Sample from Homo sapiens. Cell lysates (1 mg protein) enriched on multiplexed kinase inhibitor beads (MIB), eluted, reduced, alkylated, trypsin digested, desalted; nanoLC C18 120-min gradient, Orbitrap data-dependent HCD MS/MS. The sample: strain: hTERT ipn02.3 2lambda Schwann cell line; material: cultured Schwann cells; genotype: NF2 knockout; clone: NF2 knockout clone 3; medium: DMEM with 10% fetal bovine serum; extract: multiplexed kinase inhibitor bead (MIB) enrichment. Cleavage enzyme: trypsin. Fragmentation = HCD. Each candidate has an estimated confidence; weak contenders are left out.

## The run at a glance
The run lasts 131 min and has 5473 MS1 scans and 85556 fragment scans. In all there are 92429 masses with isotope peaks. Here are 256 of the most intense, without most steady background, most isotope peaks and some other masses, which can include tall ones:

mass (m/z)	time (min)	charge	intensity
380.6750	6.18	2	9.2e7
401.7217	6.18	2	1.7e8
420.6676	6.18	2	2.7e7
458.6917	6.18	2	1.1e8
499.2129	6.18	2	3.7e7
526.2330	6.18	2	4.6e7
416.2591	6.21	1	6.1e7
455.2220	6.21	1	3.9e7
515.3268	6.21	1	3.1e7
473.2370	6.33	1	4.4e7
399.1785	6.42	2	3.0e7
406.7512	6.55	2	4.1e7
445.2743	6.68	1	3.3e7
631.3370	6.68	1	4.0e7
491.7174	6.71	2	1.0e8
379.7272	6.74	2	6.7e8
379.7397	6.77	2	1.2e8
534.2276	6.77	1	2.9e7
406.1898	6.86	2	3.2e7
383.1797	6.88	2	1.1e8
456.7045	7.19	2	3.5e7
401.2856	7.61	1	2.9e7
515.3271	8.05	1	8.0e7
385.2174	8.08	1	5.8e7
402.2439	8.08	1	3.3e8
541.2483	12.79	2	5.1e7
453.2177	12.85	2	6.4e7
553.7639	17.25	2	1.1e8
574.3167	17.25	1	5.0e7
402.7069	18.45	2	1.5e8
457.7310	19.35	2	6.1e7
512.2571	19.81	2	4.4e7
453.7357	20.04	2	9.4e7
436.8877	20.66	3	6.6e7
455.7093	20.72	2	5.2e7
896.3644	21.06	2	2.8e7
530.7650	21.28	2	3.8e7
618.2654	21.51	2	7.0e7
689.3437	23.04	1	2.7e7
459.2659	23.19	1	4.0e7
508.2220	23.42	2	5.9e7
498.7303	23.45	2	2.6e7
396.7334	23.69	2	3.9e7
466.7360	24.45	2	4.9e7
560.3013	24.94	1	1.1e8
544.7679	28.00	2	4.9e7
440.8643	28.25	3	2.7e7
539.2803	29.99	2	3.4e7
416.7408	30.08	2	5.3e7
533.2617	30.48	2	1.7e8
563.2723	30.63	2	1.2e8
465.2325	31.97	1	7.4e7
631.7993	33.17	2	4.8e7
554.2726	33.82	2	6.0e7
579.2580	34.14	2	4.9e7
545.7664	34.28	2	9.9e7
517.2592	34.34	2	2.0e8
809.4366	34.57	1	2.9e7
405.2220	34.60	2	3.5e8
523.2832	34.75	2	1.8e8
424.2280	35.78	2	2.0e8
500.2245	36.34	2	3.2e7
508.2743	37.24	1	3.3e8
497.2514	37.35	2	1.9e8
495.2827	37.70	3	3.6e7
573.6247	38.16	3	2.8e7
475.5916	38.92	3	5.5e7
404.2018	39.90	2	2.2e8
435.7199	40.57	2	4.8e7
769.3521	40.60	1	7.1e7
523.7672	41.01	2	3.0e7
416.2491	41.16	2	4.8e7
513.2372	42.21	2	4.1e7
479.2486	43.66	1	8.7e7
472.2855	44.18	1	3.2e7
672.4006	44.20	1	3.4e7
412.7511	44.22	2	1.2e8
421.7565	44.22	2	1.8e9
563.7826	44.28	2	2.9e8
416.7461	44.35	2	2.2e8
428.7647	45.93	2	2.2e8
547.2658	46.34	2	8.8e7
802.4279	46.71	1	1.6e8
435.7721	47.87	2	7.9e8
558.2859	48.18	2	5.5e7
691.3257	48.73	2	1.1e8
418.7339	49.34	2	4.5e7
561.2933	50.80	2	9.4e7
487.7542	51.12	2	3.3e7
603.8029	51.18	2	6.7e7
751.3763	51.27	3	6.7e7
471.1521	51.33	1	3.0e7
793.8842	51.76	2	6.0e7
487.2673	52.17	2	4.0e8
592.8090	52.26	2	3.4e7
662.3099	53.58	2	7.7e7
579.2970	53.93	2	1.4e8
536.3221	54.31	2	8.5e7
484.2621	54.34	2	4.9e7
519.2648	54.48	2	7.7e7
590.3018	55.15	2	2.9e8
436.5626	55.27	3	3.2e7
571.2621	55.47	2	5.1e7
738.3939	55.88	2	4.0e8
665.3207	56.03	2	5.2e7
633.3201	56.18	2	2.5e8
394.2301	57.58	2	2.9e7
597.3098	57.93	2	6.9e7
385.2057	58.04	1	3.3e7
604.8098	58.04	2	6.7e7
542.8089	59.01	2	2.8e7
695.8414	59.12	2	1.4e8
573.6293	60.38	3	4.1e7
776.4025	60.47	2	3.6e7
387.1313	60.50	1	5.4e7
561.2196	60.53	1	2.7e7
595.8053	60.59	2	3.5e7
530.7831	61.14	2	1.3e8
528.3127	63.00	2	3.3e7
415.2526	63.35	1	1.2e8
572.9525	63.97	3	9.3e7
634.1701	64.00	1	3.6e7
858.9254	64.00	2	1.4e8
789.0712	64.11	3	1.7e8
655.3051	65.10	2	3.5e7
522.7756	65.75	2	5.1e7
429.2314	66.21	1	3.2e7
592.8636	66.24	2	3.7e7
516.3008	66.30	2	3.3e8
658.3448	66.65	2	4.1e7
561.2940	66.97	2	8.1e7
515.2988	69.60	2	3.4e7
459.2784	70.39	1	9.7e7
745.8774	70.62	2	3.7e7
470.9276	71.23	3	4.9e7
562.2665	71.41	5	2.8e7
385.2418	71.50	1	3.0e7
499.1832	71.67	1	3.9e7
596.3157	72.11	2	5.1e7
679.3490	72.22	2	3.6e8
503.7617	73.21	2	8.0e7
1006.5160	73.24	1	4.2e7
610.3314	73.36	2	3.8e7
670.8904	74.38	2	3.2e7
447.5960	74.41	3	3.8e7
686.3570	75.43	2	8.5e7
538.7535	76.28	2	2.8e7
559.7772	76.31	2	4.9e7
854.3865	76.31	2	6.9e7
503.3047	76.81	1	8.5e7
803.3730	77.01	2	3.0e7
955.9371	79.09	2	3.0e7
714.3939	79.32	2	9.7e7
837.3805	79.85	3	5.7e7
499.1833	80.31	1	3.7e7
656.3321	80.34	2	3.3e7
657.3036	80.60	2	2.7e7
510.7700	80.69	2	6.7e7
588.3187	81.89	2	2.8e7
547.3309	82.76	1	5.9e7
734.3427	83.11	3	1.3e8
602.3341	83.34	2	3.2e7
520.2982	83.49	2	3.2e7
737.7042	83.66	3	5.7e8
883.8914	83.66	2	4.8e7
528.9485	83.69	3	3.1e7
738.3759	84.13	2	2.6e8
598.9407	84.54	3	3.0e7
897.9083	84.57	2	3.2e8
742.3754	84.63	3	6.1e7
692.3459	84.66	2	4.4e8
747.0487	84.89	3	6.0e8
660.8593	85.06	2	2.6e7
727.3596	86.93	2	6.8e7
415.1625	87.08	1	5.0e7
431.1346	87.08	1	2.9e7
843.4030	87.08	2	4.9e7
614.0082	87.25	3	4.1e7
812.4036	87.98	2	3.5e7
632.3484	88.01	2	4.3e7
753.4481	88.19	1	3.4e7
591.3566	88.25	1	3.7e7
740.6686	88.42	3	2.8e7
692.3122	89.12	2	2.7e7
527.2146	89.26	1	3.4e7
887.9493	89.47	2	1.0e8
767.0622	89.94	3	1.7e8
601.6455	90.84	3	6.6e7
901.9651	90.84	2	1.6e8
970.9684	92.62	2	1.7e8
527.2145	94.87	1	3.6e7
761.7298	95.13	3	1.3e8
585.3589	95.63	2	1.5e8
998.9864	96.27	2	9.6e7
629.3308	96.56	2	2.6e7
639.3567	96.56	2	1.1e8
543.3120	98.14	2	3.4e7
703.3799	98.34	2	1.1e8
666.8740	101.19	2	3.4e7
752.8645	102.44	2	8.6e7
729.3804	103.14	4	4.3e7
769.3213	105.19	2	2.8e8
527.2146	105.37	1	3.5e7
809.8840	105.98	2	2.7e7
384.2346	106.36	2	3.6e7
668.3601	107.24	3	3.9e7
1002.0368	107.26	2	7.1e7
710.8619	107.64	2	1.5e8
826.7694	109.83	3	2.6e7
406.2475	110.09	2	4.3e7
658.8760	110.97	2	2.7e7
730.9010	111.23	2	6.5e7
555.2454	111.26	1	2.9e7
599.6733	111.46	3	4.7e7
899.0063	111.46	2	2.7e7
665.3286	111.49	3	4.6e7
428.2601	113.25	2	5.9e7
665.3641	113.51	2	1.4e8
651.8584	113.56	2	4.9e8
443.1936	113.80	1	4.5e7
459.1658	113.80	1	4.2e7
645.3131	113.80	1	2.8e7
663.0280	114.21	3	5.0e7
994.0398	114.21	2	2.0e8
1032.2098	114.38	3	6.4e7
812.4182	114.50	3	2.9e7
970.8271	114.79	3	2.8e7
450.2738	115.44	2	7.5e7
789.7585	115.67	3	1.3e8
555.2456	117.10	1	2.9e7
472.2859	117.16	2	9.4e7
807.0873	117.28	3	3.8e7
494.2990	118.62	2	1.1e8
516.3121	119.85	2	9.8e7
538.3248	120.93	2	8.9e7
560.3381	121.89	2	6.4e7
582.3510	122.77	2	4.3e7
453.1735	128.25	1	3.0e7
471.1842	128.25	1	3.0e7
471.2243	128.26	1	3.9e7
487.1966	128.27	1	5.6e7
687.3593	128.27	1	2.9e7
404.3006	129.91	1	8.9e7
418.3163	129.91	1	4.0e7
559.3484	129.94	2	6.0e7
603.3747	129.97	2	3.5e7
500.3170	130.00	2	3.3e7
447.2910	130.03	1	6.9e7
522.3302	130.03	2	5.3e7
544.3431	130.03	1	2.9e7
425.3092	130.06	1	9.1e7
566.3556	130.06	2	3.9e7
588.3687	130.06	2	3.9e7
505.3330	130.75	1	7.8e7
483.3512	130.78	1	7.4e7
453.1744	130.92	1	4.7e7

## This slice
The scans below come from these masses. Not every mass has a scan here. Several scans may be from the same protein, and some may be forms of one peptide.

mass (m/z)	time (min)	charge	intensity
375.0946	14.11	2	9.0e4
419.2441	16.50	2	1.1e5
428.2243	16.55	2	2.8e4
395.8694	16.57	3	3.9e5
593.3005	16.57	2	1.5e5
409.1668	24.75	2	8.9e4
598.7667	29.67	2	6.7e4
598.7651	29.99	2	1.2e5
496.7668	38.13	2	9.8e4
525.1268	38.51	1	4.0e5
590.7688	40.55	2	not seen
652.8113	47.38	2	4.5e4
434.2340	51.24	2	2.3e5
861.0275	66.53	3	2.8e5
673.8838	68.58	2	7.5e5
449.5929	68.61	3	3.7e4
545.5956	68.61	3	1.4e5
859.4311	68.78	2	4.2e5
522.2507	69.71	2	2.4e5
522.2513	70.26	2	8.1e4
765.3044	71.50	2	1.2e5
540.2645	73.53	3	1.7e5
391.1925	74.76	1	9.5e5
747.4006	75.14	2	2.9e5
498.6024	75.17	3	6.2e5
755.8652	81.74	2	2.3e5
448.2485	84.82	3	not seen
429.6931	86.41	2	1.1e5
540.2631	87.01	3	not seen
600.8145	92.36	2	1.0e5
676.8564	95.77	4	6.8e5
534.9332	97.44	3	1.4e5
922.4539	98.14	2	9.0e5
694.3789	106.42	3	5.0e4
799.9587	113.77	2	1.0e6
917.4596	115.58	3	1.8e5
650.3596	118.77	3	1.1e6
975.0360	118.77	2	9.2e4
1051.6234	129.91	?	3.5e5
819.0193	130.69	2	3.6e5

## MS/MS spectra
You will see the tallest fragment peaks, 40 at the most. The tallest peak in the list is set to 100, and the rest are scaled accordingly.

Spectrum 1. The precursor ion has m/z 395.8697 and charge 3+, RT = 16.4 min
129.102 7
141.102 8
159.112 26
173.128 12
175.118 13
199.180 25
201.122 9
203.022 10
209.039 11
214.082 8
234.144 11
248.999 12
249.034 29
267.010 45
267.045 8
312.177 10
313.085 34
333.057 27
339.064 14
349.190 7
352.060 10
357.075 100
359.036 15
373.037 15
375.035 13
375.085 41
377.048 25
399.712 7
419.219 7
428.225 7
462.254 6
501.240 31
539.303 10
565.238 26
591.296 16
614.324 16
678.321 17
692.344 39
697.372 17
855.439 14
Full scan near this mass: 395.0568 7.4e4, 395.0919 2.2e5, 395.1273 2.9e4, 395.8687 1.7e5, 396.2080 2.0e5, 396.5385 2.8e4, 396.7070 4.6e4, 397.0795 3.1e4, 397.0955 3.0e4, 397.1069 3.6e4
Fragment matches: 175.118 is y1, 312.177 is y2, 539.303 is y4, 697.372 is y6, 349.190 is y6^2, 399.712 is y7^2, 855.439 is y8, 428.225 is y8^2, 419.219 is y8-H2O^2, 214.082 is b3-H2O
Candidates:
  GSSVGTGTNLHR	highly likely, 90%

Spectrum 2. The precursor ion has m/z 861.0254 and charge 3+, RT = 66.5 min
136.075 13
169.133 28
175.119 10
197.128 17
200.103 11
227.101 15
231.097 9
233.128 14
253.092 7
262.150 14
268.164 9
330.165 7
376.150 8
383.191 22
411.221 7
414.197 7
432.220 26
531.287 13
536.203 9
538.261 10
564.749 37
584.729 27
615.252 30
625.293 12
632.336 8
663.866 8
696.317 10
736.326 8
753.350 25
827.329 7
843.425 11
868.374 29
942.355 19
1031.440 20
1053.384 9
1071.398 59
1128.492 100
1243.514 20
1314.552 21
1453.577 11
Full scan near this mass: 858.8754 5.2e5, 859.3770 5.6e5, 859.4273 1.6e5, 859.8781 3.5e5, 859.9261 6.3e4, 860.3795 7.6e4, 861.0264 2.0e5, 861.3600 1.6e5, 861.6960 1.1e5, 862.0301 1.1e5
Fragment matches: 175.119 is y1, 262.150 is y2, 538.261 is y4, 625.293 is y5, 753.350 is y6, 868.374 is y7, 1031.440 is y8, 1128.492 is y9, 564.749 is y9^2, 1243.514 is y10, 1314.552 is y11, 200.103 is b2, 615.252 is b5, 827.329 is b7, 942.355 is b8, 1071.398 is b9, 536.203 is b9^2, 584.729 is b10^2, 1453.577 is b13, 736.326 is y6-NH3, 1053.384 is b9-H2O, 169.133 is int PV-CO, 197.128 is int PV, 227.101 is int EP, 253.092 is int HD, 268.164 is int PVA, 376.150 is int DPY, 383.191 is int PVAD, 136.075 is Y immonium
Candidates:
  AQYHDPDDEPVADPYDQSFESR	almost certain, 99%

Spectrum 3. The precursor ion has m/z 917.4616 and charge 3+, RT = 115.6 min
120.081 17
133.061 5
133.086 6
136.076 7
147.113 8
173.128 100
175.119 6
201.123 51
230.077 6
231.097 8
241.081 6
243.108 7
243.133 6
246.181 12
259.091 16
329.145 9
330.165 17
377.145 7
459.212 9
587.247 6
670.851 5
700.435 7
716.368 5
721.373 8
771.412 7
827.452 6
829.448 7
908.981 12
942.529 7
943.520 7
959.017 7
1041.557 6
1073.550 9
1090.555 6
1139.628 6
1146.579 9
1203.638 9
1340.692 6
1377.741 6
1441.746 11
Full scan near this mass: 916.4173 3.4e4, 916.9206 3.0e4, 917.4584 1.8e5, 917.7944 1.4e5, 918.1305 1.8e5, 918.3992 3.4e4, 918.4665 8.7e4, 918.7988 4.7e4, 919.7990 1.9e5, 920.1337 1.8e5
Fragment matches: 147.113 is y1, 246.181 is y2, 700.435 is y6, 943.520 is y9, 1090.555 is y10, 1203.638 is y11, 1340.692 is y12, 670.851 is y12^2, 1441.746 is y13, 721.373 is y13^2, 827.452 is y15^2, 908.981 is y16^2, 1146.579 is y20^2, 201.123 is b2, 330.165 is b3, 459.212 is b4, 1377.741 is y13-CH4SO, 173.128 is a2, 230.077 is int ND, 231.097 is int EE-CO, 241.081 is int EE-H2O, 243.133 is int LE, 259.091 is int EE, 329.145 is int NDV, 377.145 is int FND, 120.081 is F immonium, 136.076 is Y immonium
Candidates:
  SLEEFNDVYLVTHLM(+15.99)GADLNNIVK	almost certain, 99%

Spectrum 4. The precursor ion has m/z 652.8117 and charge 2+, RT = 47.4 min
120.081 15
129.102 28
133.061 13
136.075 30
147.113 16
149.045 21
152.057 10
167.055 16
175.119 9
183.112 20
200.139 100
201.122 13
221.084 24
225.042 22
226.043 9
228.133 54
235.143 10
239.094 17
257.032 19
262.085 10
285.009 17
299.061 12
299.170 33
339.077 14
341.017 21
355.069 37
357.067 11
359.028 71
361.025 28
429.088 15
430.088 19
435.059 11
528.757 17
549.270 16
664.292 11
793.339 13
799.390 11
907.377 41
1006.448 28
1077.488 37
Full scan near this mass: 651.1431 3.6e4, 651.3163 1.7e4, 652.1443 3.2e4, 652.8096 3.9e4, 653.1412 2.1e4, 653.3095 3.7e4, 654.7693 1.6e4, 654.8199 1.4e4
Fragment matches: 147.113 is y1, 549.270 is y4, 664.292 is y5, 793.339 is y6, 907.377 is y7, 1006.448 is y8, 1077.488 is y9, 228.133 is b2, 299.170 is b3, 129.102 is y1-H2O, 200.139 is a2
Candidates:
  NLAVNEDC(+57.02)ELK	almost certain, 99%

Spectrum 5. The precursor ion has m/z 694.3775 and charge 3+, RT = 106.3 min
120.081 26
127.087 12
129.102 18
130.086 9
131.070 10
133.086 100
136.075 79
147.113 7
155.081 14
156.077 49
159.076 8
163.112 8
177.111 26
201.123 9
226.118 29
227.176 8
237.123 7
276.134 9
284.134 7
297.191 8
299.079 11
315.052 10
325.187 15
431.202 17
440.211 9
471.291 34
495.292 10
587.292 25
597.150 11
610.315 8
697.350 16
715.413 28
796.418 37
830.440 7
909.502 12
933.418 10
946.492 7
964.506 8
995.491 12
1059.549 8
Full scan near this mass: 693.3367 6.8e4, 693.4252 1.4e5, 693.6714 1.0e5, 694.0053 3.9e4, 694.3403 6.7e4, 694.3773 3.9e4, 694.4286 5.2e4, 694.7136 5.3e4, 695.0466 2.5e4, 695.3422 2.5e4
Fragment matches: 147.113 is y1, 471.291 is y4, 715.413 is y6, 830.440 is y7, 1059.549 is y10, 697.350 is b6, 796.418 is b7, 909.502 is b8, 129.102 is y1-H2O, 130.086 is y1-NH3, 201.123 is a2, 325.187 is int PQV, 440.211 is int PENV, 120.081 is F immonium
Candidates:
  DLKPENVLLASADPFPQVK	highly likely, 90%

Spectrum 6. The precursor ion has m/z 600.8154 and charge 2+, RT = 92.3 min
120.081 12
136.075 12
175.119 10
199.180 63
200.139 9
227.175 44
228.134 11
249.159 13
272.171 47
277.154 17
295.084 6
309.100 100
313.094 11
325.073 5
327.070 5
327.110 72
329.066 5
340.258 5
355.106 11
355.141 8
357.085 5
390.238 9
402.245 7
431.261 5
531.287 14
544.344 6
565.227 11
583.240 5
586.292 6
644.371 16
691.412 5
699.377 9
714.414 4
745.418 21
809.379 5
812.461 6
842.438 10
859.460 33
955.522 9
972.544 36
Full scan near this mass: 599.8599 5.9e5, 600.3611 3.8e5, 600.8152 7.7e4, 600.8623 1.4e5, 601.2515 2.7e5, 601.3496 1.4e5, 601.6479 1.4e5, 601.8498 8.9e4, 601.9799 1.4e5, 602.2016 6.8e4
Fragment matches: 809.379 is b7, 227.175 is y2-H2O, 120.081 is F immonium
Candidates:
  LTDDHVQFLI	about even, 45%

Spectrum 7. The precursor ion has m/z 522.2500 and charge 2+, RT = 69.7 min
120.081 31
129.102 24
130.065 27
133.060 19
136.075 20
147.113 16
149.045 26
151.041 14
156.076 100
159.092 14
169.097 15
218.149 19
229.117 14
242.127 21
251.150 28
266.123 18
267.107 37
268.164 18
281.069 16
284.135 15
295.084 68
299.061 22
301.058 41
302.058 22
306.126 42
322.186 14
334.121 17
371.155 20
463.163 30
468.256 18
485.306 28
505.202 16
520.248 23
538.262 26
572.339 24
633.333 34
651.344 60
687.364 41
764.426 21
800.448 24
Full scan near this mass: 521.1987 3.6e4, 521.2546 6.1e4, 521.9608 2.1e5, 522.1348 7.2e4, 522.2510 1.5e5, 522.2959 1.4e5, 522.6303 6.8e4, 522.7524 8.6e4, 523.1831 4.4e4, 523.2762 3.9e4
Fragment matches: 156.076 is y1, 284.135 is y2, 468.256 is y4, 334.121 is b2, 463.163 is b3, 266.123 is y2-H2O, 267.107 is y2-NH3, 306.126 is a2, 159.092 is W immonium
Candidates:
  M(+15.99)WEIAIQH	almost certain, 99%

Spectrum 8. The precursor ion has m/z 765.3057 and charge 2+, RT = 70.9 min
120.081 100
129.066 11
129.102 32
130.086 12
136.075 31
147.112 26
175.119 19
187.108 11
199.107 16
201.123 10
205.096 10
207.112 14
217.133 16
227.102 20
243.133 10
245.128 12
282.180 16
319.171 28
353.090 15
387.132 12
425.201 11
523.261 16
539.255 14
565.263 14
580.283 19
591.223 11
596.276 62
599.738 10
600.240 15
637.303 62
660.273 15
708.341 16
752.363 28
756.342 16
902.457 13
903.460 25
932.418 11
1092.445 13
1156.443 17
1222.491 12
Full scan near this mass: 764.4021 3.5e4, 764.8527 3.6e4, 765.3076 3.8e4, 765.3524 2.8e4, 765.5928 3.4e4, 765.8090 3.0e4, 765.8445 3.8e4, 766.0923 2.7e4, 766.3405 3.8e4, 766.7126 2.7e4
Fragment matches: 147.112 is y1, 425.201 is y3, 1156.443 is y9, 245.128 is b2, 591.223 is b5, 129.102 is y1-H2O, 130.086 is y1-NH3, 565.263 is y5-CH4SO, 932.418 is y8-CH4SO, 1092.445 is y9-CH4SO, 217.133 is a2, 387.132 is int PEC(+57.02), 120.081 is F immonium, 136.075 is Y immonium
Candidates:
  FPEC(+57.02)GFYGM(+15.99)YDK	highly likely, 90%

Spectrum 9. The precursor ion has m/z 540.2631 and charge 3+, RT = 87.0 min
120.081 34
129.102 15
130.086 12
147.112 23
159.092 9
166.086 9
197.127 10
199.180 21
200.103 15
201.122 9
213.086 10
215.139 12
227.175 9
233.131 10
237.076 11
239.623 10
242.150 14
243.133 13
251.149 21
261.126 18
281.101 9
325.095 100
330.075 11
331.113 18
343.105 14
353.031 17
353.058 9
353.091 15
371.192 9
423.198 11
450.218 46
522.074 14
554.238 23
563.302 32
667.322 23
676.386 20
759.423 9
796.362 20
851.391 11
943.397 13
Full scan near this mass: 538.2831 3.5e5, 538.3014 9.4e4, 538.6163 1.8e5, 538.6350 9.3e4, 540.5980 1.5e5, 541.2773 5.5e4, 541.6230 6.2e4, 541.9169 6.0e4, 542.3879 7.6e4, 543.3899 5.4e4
Fragment matches: 147.112 is y1, 450.218 is y4, 563.302 is y5, 676.386 is y6, 251.149 is b2, 423.198 is b4, 554.238 is b5, 667.322 is b6, 796.362 is b7, 943.397 is b8, 129.102 is y1-H2O, 130.086 is y1-NH3, 759.423 is y7-CH4SO
Candidates:
  LHGDMLEM(+15.99)ILSSEK	almost certain, 99%

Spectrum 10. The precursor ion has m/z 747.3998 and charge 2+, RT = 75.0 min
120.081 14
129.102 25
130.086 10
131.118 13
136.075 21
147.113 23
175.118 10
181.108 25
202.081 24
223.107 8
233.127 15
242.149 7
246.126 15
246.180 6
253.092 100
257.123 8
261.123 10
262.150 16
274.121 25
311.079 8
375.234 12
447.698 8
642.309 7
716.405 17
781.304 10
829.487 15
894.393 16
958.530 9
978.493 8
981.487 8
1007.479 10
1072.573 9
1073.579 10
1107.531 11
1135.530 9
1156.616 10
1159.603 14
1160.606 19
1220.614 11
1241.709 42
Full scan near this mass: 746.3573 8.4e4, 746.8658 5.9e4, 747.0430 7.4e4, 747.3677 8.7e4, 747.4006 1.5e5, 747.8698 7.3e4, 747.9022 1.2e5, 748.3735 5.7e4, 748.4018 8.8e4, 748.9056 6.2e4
Fragment matches: 147.113 is y1, 246.180 is y2, 1241.709 is y11, 253.092 is b2, 781.304 is b7, 894.393 is b8, 447.698 is b8^2, 1007.479 is b9, 1135.530 is b10, 129.102 is y1-H2O, 130.086 is y1-NH3, 642.309 is int PTSENI
Candidates:
  HDPTSENILQLVK	almost certain, 99%
Probably co-isolated: SGGMSNELNNIISR/2 at m/z 746.36, with 175.118 is y1, 202.081 is b3, 262.150 is y2, 375.234 is y3, 716.405 is y6, 829.487 is y7, 958.530 is y8, 1072.573 is y9, 1159.603 is y10

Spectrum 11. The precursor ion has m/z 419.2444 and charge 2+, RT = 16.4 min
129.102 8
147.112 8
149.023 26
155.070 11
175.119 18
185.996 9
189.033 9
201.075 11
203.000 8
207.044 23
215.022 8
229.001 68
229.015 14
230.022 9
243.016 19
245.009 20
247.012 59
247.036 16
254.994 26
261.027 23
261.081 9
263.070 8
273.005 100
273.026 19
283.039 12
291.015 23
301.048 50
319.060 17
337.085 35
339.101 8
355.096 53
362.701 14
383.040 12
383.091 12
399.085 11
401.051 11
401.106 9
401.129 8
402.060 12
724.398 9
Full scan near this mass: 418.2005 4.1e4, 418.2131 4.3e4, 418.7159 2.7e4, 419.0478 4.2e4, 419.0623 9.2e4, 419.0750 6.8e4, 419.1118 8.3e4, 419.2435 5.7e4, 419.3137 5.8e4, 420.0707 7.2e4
Fragment matches: 147.112 is y1, 724.398 is y6, 362.701 is y6^2, 129.102 is y1-H2O
Candidates:
  LPEHITK	highly likely, 85%

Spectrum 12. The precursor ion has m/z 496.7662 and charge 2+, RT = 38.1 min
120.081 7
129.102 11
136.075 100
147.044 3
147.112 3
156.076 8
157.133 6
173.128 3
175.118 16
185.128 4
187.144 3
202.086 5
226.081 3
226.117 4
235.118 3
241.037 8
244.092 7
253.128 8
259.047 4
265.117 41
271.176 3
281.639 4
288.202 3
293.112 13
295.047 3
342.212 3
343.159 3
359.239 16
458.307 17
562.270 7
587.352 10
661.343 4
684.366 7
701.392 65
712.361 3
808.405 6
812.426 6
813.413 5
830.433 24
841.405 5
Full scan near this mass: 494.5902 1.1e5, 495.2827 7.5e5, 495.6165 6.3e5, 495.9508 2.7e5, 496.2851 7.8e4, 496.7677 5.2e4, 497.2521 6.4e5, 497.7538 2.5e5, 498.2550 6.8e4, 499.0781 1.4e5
Fragment matches: 175.118 is y1, 562.270 is y4, 281.639 is y4^2, 661.343 is y5, 808.405 is y6, 185.128 is b2, 157.133 is a2, 120.081 is F immonium, 136.075 is Y immonium
Candidates:
  ALFVHSYR	about even, 55%

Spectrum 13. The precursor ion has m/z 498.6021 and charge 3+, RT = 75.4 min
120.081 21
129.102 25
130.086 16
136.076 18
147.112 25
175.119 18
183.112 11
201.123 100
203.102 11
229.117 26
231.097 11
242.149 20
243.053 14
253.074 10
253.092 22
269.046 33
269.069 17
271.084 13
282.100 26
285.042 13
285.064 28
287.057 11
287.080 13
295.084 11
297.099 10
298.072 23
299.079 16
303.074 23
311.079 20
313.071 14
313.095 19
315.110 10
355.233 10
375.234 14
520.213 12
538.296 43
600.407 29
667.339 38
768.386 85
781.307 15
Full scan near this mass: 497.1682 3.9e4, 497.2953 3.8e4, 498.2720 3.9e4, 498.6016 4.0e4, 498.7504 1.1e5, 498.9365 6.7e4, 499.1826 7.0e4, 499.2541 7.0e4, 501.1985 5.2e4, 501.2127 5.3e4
The same neutral mass as scan 10, at another charge and at about the same time. Shared peaks include that scan's b2, b7 and y1.
Fragment matches: 147.112 is y1, 600.407 is y5, 253.092 is b2, 781.307 is b7, 129.102 is y1-H2O, 130.086 is y1-NH3, 520.213 is b5-H2O
Candidates:
  HDPTSENILQLVK	highly likely, 90%
Probably co-isolated: DLTEYLSR/2 at m/z 498.75, with 175.119 is y1, 229.117 is b2, 375.234 is y3, 538.296 is y4, 667.339 is y5, 768.386 is y6

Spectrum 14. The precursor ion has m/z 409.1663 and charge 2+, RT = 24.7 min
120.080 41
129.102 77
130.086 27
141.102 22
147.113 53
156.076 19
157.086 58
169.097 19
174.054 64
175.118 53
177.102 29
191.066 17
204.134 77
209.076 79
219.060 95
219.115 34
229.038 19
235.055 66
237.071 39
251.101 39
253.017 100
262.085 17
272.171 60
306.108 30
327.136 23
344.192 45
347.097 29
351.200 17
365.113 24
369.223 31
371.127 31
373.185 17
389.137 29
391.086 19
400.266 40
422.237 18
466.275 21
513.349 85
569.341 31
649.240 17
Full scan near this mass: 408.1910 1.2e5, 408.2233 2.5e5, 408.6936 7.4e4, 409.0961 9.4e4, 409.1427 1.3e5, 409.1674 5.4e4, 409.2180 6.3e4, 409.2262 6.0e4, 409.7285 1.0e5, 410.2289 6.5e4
Fragment matches: no ion series assigned
Candidates: not identified

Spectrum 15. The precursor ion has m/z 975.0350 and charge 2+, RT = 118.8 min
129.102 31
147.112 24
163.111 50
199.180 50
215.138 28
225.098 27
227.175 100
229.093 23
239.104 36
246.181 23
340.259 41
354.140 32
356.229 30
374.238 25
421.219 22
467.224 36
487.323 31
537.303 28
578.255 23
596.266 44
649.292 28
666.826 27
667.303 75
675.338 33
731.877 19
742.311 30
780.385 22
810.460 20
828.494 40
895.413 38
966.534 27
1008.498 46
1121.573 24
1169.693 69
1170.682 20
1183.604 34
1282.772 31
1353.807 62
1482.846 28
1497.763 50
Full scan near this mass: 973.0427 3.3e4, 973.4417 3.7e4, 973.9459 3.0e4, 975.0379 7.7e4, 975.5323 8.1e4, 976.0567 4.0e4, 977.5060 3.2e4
Fragment matches: 147.112 is y1, 246.181 is y2, 374.238 is y3, 487.323 is y4, 828.494 is y7, 1169.693 is y10, 1282.772 is y11, 1353.807 is y12, 1482.846 is y13, 810.460 is y14^2, 467.224 is b4, 596.266 is b5, 667.303 is b6, 780.385 is b7, 895.413 is b8, 1008.498 is b9, 1121.573 is b10, 675.338 is b12^2, 731.877 is b13^2, 129.102 is y1-H2O, 356.229 is y3-H2O, 578.255 is b5-H2O, 649.292 is b6-H2O, 666.826 is b12-NH3^2, 215.138 is a2, 966.534 is p-NH3^2, 225.098 is int SH, 229.093 is int NN, 354.140 is int SHE
Candidates:
  EISHEAIDLINNLLQVK	almost certain, 99%
Probably co-isolated: ILIIGGSIANFTNVAATFK/2 at m/z 975.56, with 227.175 is b2, 340.259 is b3, 537.303 is y5, 1183.604 is y11, 1497.763 is y15

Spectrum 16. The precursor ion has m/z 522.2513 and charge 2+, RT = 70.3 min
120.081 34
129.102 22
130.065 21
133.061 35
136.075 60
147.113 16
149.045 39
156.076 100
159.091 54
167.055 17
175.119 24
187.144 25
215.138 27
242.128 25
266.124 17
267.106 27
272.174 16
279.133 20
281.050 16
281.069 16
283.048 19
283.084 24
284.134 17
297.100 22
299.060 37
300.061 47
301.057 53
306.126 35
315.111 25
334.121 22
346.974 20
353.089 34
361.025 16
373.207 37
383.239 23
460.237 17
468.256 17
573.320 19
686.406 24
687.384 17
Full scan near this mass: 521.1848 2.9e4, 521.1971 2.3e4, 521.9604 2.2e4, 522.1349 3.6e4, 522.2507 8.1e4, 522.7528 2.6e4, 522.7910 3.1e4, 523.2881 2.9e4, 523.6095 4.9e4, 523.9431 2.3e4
Same precursor as scan 7. Recurring here: scan 7's b2, y1, y2 and y4.
Fragment matches: 156.076 is y1, 284.134 is y2, 468.256 is y4, 334.121 is b2, 266.124 is y2-H2O, 267.106 is y2-NH3, 306.126 is a2, 159.091 is W immonium
Candidates:
  M(+15.99)WEIAIQH	almost certain, 98%

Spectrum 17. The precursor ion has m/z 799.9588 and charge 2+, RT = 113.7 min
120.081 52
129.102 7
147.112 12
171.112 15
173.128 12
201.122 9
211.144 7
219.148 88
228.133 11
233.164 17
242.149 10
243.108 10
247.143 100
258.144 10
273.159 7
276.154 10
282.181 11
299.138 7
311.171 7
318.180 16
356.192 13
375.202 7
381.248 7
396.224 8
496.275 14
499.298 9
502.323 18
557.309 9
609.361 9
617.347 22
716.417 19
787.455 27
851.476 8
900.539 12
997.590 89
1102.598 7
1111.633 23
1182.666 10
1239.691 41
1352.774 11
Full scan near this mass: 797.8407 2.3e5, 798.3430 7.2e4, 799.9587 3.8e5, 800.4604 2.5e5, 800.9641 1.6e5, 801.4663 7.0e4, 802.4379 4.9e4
Fragment matches: 147.112 is y1, 276.154 is y2, 502.323 is y4, 617.347 is y5, 716.417 is y6, 787.455 is y7, 900.539 is y8, 997.590 is y9, 499.298 is y9^2, 1111.633 is y10, 1182.666 is y11, 1239.691 is y12, 1352.774 is y13, 247.143 is b2, 129.102 is y1-H2O, 258.144 is y2-H2O, 219.148 is a2, 171.112 is int IG, 211.144 is int PL, 242.149 is int IGA, 243.108 is int GAN, 282.181 is int PLA, 318.180 is int FIG, 356.192 is int IGAN, 381.248 is int PLAV, 396.224 is int ANPL, 496.275 is int PLAVD, 609.361 is int PLAVDL, 120.081 is F immonium
Candidates:
  VFIGANPLAVDLLEK	almost certain, 99%

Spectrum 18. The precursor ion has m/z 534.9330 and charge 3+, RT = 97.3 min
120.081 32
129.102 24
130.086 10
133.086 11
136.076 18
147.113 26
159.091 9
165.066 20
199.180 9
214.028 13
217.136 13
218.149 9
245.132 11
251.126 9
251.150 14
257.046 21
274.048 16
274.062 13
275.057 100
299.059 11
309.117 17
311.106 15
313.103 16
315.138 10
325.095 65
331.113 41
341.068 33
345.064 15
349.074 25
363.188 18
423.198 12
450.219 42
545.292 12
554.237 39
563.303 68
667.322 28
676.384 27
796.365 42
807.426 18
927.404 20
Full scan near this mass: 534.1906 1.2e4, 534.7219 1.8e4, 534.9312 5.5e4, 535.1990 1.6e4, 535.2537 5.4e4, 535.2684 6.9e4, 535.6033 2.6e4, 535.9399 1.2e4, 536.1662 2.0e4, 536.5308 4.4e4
Against scan 9, this peptide measures about 15.99 Da lighter. The peaks in common include scan 9's b4, b5, b6, b7, y1, y4, y5 and y6. Moved by the same mass: scan 9's b8 to 927.404.
Fragment matches: 147.113 is y1, 363.188 is y3, 450.219 is y4, 563.303 is y5, 676.384 is y6, 807.426 is y7, 251.150 is b2, 423.198 is b4, 554.237 is b5, 667.322 is b6, 796.365 is b7, 927.404 is b8, 129.102 is y1-H2O, 130.086 is y1-NH3, 545.292 is y5-H2O
Candidates:
  LHGDMLEMILSSEK	almost certain, 99%

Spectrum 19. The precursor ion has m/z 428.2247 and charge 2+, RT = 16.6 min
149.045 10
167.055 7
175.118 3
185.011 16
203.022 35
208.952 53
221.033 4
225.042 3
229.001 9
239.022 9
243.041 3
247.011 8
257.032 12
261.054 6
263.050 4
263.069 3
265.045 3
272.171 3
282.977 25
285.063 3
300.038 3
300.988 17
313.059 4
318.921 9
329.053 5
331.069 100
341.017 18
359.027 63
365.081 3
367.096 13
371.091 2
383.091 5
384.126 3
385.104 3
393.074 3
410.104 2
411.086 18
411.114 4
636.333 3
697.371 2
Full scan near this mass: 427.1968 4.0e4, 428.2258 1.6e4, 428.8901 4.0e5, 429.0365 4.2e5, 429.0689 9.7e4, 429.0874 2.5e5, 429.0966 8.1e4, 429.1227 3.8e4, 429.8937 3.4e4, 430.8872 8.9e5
Fragment matches: 175.118 is y1, 697.371 is y6
Candidates:
  GTGTNLHR	less likely, 30%

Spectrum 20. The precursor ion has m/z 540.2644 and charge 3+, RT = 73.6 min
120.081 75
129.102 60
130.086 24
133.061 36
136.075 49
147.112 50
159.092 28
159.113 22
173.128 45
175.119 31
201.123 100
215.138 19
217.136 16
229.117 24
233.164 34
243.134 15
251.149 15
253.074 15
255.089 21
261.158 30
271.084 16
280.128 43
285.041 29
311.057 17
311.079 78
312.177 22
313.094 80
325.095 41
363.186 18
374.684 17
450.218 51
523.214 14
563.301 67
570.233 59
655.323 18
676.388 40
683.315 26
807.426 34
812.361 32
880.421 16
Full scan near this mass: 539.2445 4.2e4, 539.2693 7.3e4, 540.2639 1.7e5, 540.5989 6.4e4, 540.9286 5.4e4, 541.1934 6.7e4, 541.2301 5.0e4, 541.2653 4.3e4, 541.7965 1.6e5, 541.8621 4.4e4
Same precursor as scan 9, but 13 min earlier. A modification may sit on another residue here, which would move the fragments between the two sites. Shared peaks include scan 9's b2, y1, y4, y5 and y6.
Fragment matches: 147.112 is y1, 363.186 is y3, 450.218 is y4, 563.301 is y5, 676.388 is y6, 807.426 is y7, 251.149 is b2, 570.233 is b5, 683.315 is b6, 812.361 is b7, 129.102 is y1-H2O, 130.086 is y1-NH3, 655.323 is a6
Candidates:
  LHGDM(+15.99)LEMILSSEK	almost certain, 99%

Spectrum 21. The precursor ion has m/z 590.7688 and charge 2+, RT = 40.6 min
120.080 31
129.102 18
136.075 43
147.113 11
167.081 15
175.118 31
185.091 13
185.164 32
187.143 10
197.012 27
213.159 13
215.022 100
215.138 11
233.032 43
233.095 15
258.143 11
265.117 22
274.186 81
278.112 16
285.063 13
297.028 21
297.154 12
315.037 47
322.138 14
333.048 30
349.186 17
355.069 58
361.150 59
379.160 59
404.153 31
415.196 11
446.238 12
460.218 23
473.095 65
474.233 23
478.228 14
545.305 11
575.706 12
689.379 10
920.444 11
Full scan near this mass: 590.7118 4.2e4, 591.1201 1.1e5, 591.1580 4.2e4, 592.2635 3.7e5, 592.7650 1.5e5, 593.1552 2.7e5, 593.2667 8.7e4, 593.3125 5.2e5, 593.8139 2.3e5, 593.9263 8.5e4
Fragment matches: 147.113 is y1, 689.379 is y6, 920.444 is y8, 129.102 is y1-H2O, 258.143 is y2-NH3, 233.095 is a2
Candidates:
  EMAC(+57.02)SIVDQK	highly likely, 90%

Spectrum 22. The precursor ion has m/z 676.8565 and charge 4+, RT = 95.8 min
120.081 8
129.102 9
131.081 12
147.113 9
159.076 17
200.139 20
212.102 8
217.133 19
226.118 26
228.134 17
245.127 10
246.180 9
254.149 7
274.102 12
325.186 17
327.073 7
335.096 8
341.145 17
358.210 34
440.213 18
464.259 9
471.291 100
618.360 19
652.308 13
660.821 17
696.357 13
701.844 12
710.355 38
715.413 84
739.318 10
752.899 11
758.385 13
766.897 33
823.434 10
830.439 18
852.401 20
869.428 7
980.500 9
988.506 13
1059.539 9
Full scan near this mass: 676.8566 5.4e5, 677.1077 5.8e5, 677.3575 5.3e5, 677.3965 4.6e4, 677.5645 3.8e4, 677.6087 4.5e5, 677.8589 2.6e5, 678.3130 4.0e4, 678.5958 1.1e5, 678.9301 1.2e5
Relative to scan 5, this peptide measures about 623.29 Da heavier. Recurring here: that scan's y1, y4, y6, y7 and y10.
Fragment matches: 147.113 is y1, 246.180 is y2, 471.291 is y4, 618.360 is y5, 715.413 is y6, 358.210 is y6^2, 830.439 is y7, 988.506 is y9, 1059.539 is y10, 228.134 is b2, 464.259 is b4, 739.318 is b6, 852.401 is b7, 980.500 is b8, 660.821 is b11^2, 710.355 is b12^2, 766.897 is b13^2, 823.434 is b14^2, 696.357 is b19^3, 129.102 is y1-H2O, 652.308 is b11-NH3^2, 701.844 is b12-NH3^2, 758.385 is b13-NH3^2, 200.139 is a2, 131.081 is int AS-CO, 159.076 is int AS, 217.133 is int PF-CO, 226.118 is int PQ, 245.127 is int PF, 274.102 is int SAD, 325.186 is int PQV, 341.145 is int PEN, 440.213 is int PENV, 120.081 is F immonium
Candidates:
  NIVHC(+57.02)DLKPENVLLASADPFPQVK	almost certain, 99%

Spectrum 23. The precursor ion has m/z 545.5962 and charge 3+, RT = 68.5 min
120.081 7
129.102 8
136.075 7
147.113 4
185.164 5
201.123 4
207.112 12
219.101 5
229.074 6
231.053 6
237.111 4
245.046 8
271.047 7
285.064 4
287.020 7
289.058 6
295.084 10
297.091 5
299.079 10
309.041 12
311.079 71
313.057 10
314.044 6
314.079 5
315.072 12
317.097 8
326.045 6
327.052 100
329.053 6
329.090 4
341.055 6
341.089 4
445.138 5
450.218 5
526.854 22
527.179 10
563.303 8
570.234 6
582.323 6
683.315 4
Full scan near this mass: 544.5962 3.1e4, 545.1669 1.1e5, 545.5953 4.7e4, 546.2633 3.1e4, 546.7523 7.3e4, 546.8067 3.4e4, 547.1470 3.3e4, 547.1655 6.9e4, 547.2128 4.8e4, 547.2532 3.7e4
Compared with scan 20, this peptide measures about 16.00 Da heavier. Shared peaks include scan 20's b5, b6, y1, y4 and y5.
Fragment matches: 147.113 is y1, 450.218 is y4, 563.303 is y5, 570.234 is b5, 683.315 is b6, 129.102 is y1-H2O
Candidates:
  LHGDM(+15.99)LEM(+15.99)ILSSEK	highly likely, 90%

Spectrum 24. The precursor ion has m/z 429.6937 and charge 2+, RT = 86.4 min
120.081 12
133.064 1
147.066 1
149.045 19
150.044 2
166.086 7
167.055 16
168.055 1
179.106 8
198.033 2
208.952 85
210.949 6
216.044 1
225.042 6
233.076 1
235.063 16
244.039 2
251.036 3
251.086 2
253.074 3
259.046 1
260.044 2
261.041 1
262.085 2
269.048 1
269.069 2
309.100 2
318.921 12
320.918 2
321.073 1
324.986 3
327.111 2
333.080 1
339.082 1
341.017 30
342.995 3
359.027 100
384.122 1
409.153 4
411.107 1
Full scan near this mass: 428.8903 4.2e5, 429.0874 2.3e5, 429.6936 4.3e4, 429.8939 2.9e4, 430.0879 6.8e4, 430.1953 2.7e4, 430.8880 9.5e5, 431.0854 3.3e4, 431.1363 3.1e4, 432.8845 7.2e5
Fragment matches: no ion series assigned
Candidates: not identified

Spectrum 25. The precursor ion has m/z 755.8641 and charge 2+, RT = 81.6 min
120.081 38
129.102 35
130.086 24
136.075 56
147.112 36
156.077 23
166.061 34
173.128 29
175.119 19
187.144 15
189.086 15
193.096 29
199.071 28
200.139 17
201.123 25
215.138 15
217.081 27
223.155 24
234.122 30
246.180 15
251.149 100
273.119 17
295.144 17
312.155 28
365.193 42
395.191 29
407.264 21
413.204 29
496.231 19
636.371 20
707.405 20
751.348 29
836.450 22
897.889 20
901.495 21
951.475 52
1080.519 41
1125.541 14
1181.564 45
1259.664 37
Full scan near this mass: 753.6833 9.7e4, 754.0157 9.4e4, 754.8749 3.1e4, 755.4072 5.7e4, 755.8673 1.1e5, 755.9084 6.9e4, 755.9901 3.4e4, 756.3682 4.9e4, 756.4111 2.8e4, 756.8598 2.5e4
Fragment matches: 147.112 is y1, 407.264 is y3, 636.371 is y5, 707.405 is y6, 836.450 is y7, 951.475 is y8, 1080.519 is y9, 1181.564 is y10, 217.081 is b2, 129.102 is y1-H2O, 130.086 is y1-NH3, 199.071 is b2-H2O, 312.155 is b3-H2O, 413.204 is b4-H2O, 189.086 is a2, 120.081 is F immonium
Candidates:
  ESLTEDEATQFLK	almost certain, 99%
Probably co-isolated: LHNMIVDLDNVVK/2 at m/z 755.41, with 246.180 is y2, 251.149 is b2, 365.193 is b3, 496.231 is b4, 901.495 is y8, 1259.664 is y11

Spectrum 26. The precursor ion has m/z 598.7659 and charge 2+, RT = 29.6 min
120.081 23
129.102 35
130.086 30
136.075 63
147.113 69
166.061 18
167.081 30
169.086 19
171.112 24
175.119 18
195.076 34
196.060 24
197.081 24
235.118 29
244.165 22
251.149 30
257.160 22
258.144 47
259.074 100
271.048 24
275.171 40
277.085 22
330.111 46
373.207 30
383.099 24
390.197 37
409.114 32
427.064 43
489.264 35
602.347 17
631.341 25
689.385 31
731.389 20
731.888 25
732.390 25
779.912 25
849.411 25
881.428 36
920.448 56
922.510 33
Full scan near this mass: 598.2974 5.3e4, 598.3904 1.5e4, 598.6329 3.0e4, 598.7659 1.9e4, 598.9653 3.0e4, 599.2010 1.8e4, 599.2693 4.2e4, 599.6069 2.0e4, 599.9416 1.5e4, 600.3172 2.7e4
Against scan 21, the neutral mass is about 15.99 Da heavier. The peaks in common include scan 21's y1, y6 and y8.
Fragment matches: 147.113 is y1, 275.171 is y2, 390.197 is y3, 489.264 is y4, 602.347 is y5, 689.385 is y6, 849.411 is y7, 920.448 is y8, 277.085 is b2, 129.102 is y1-H2O, 130.086 is y1-NH3, 257.160 is y2-H2O, 258.144 is y2-NH3, 259.074 is b2-H2O, 330.111 is b3-H2O
Candidates:
  EM(+15.99)AC(+57.02)SIVDQK	almost certain, 99%

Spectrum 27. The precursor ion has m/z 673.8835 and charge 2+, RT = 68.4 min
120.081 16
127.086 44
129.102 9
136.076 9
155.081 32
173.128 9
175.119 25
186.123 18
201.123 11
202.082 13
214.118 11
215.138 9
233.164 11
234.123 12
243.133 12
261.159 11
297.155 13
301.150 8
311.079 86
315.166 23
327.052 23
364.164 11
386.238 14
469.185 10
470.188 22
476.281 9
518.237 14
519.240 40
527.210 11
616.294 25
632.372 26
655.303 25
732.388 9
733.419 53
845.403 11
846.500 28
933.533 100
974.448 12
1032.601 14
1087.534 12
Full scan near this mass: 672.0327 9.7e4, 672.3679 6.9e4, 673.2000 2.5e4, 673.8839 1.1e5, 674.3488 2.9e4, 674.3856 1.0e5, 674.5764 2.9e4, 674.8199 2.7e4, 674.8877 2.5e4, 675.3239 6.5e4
Fragment matches: 175.119 is y1, 476.281 is y4, 632.372 is y6, 733.419 is y7, 846.500 is y8, 933.533 is y9, 1032.601 is y10, 201.123 is b2, 315.166 is b3, 297.155 is b3-H2O, 173.128 is a2, 301.150 is int SNV
Candidates:
  LSNVSLTGVSTIR	almost certain, 99%

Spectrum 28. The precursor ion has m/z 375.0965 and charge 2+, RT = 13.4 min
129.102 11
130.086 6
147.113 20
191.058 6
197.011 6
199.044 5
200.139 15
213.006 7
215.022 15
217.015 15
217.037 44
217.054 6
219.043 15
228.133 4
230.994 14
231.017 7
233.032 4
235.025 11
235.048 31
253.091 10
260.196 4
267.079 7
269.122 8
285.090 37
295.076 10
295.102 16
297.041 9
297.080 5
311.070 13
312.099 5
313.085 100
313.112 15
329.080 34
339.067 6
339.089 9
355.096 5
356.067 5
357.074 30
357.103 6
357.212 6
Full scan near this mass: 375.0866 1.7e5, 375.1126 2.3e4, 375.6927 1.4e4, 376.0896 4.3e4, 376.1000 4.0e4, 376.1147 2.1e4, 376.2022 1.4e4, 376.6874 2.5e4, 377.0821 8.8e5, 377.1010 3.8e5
Fragment matches: no ion series assigned
Candidates: none found

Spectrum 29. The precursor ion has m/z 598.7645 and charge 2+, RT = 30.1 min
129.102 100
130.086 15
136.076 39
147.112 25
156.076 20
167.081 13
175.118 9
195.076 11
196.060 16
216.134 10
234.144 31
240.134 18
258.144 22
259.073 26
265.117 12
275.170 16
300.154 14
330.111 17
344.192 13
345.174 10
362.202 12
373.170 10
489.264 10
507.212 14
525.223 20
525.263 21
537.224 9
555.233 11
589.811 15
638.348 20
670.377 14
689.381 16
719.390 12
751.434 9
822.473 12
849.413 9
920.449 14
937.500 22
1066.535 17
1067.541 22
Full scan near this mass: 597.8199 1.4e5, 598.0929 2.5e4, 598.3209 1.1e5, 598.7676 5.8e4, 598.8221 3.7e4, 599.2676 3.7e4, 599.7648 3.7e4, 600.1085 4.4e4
The same precursor as scan 26. The peaks in common include scan 26's y1, y2, y4, y6, y7 and y8.
Fragment matches: 147.112 is y1, 275.170 is y2, 489.264 is y4, 689.381 is y6, 849.413 is y7, 920.449 is y8, 129.102 is y1-H2O, 130.086 is y1-NH3, 258.144 is y2-NH3, 373.170 is y3-NH3, 259.073 is b2-H2O, 330.111 is b3-H2O
Candidates:
  EM(+15.99)AC(+57.02)SIVDQK	almost certain, 99%
Probably co-isolated: KEDALLYQSK/2 at m/z 597.82, with 234.144 is y2, 362.202 is y3, 525.263 is y4, 638.348 is y5, 670.377 is b6, 751.434 is y6, 822.473 is y7, 937.500 is y8, 1066.535 is y9

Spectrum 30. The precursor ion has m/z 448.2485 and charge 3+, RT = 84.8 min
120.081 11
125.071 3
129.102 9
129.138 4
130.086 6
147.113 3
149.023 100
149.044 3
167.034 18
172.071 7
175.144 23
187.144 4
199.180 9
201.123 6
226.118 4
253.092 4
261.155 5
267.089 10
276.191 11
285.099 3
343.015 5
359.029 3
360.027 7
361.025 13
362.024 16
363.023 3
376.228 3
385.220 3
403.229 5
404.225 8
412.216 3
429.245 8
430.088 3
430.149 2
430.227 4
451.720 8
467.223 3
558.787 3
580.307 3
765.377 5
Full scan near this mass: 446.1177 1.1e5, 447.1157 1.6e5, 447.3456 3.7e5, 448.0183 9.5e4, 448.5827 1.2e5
Fragment matches: 147.113 is y1, 261.155 is y2, 765.377 is y6, 451.720 is y7^2, 558.787 is y9^2, 129.102 is y1-H2O, 130.086 is y1-NH3, 199.180 is a2, 120.081 is F immonium
Candidates:
  IITLHDIFENK	highly likely, 90%

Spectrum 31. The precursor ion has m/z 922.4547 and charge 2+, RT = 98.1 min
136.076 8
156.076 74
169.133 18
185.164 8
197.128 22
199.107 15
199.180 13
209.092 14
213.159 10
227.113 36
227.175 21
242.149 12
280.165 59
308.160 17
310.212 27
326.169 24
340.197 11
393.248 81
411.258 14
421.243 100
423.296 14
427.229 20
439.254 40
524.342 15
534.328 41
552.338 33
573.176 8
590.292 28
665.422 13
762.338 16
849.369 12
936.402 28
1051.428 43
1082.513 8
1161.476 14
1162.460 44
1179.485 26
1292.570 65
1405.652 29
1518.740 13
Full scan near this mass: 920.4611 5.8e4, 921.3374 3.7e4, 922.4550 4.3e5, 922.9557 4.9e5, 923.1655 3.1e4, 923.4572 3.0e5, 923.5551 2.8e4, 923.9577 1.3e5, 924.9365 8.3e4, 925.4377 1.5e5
Fragment matches: 156.076 is y1, 227.113 is y2, 340.197 is y3, 427.229 is y4, 590.292 is y5, 762.338 is y7, 849.369 is y8, 936.402 is y9, 1051.428 is y10, 1179.485 is y11, 1292.570 is y12, 1405.652 is y13, 1518.740 is y14, 326.169 is b3, 439.254 is b4, 552.338 is b5, 665.422 is b6, 1161.476 is y11-H2O, 1162.460 is y11-NH3, 209.092 is b2-H2O, 308.160 is b3-H2O, 421.243 is b4-H2O, 534.328 is b5-H2O, 199.107 is a2, 411.258 is a4, 524.342 is a5, 169.133 is int PV-CO, 185.164 is int VL-CO, 197.128 is int PV, 199.180 is int LL-CO, 213.159 is int VL, 227.175 is int LL, 242.149 is int LQ, 310.212 is int PVL, 423.296 is int PVLL, 136.076 is Y immonium
Candidates:
  EPVLLLQDSSGDYSLAH	almost certain, 99%

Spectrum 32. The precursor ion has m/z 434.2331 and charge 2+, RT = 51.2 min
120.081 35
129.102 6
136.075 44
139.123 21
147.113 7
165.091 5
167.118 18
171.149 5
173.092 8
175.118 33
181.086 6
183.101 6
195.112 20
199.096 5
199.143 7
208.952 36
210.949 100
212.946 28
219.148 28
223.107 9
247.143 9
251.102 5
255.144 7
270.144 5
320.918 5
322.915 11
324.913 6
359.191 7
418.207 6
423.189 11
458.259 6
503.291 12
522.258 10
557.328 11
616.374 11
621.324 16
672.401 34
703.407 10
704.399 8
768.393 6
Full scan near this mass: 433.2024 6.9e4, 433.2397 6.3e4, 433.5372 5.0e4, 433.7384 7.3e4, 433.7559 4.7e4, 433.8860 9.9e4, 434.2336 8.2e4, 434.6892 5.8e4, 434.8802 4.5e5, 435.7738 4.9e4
Fragment matches: 147.113 is y1, 423.189 is y3, 522.258 is y4, 621.324 is y5, 768.393 is y6, 247.143 is b2, 129.102 is y1-H2O, 359.191 is y3-CH4SO, 458.259 is y4-CH4SO, 557.328 is y5-CH4SO, 704.399 is y6-CH4SO, 219.148 is a2, 120.081 is F immonium
Candidates:
  VFVVM(+15.99)EK	almost certain, 99%

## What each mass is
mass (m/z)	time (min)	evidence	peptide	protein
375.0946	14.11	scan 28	not assigned	-
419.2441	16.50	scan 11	LPEHITK	PRKD1
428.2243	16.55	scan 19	GTGTNLHR (only a guess)	PRKD1, if the peptide is right
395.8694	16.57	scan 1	GSSVGTGTNLHR	PRKD1
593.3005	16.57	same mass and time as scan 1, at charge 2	GSSVGTGTNLHR	PRKD1
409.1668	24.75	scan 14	not assigned	-
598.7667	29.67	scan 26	EM(+15.99)AC(+57.02)SIVDQK	PRKD1
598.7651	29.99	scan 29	EM(+15.99)AC(+57.02)SIVDQK	PRKD1
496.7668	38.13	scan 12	ALFVHSYR (uncertain)	PRKD1, if the peptide is right
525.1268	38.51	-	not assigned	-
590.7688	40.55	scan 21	EMAC(+57.02)SIVDQK	PRKD1
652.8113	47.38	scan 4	NLAVNEDC(+57.02)ELK	MAPK14 (or a close relative)
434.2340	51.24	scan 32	VFVVM(+15.99)EK	PRKD1 (or a close relative)
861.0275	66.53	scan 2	AQYHDPDDEPVADPYDQSFESR	MAPK14
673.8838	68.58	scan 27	LSNVSLTGVSTIR	PRKD1
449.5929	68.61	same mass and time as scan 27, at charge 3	LSNVSLTGVSTIR	PRKD1
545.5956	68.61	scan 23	LHGDM(+15.99)LEM(+15.99)ILSSEK	PRKD1 (or a close relative)
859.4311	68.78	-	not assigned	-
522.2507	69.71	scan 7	M(+15.99)WEIAIQH	PRKD1
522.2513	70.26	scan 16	M(+15.99)WEIAIQH	PRKD1
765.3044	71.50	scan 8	FPEC(+57.02)GFYGM(+15.99)YDK	PRKD1
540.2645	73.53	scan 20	LHGDM(+15.99)LEMILSSEK	PRKD1 (or a close relative)
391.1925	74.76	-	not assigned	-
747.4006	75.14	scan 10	HDPTSENILQLVK	PRKD1
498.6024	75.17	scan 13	HDPTSENILQLVK	PRKD1
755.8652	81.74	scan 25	ESLTEDEATQFLK	DAPK3
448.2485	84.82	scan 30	IITLHDIFENK	DAPK3
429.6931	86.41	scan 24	not assigned	-
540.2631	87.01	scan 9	LHGDMLEM(+15.99)ILSSEK	PRKD1 (or a close relative)
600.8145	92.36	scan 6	LTDDHVQFLI (only a guess)	MAPK14, if the peptide is right
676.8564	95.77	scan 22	NIVHC(+57.02)DLKPENVLLASADPFPQVK	PRKD1 (or a close relative)
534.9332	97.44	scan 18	LHGDMLEMILSSEK	PRKD1 (or a close relative)
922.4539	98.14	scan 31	EPVLLLQDSSGDYSLAH	PRKD1
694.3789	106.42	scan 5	DLKPENVLLASADPFPQVK	PRKD1 (or a close relative)
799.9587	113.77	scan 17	VFIGANPLAVDLLEK	MAPK14
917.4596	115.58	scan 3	SLEEFNDVYLVTHLM(+15.99)GADLNNIVK	MAPK14
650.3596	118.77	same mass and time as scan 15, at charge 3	EISHEAIDLINNLLQVK	PRKD1
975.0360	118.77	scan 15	EISHEAIDLINNLLQVK	PRKD1
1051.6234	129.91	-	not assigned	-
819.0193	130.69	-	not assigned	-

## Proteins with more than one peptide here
- Scans 1, 5, 7, 8, 9, 10, 11, 13, 15, 16, 18, 20, 21, 22, 23, 26, 27, 29, 31 and 32: 13 peptides of Serine/threonine-protein kinase D1 (PRKD1, Q15139). These scans cover residues 60-76, 79-100, 106-118, 204-216, 531-538, 547-558, 655-675, 678-684, 701-724 and 807-823 of its 912 residues. 4 of the peptides could also come from a close relative. Scans 12 and 19 may belong here too.
- Scans 2, 3, 4 and 17: 4 peptides of Mitogen-activated protein kinase 14 (MAPK14, Q16539). These scans cover residues 95-118, 155-165, 273-287 and 309-330 of its 360 residues. 1 of the peptides could also come from a close relative. Scan 6 may belong here too.
- Scans 25 and 30: 2 peptides of Death-associated protein kinase 3 (DAPK3, O43293). These scans cover residues 76-86 and 109-121 of its 454 residues.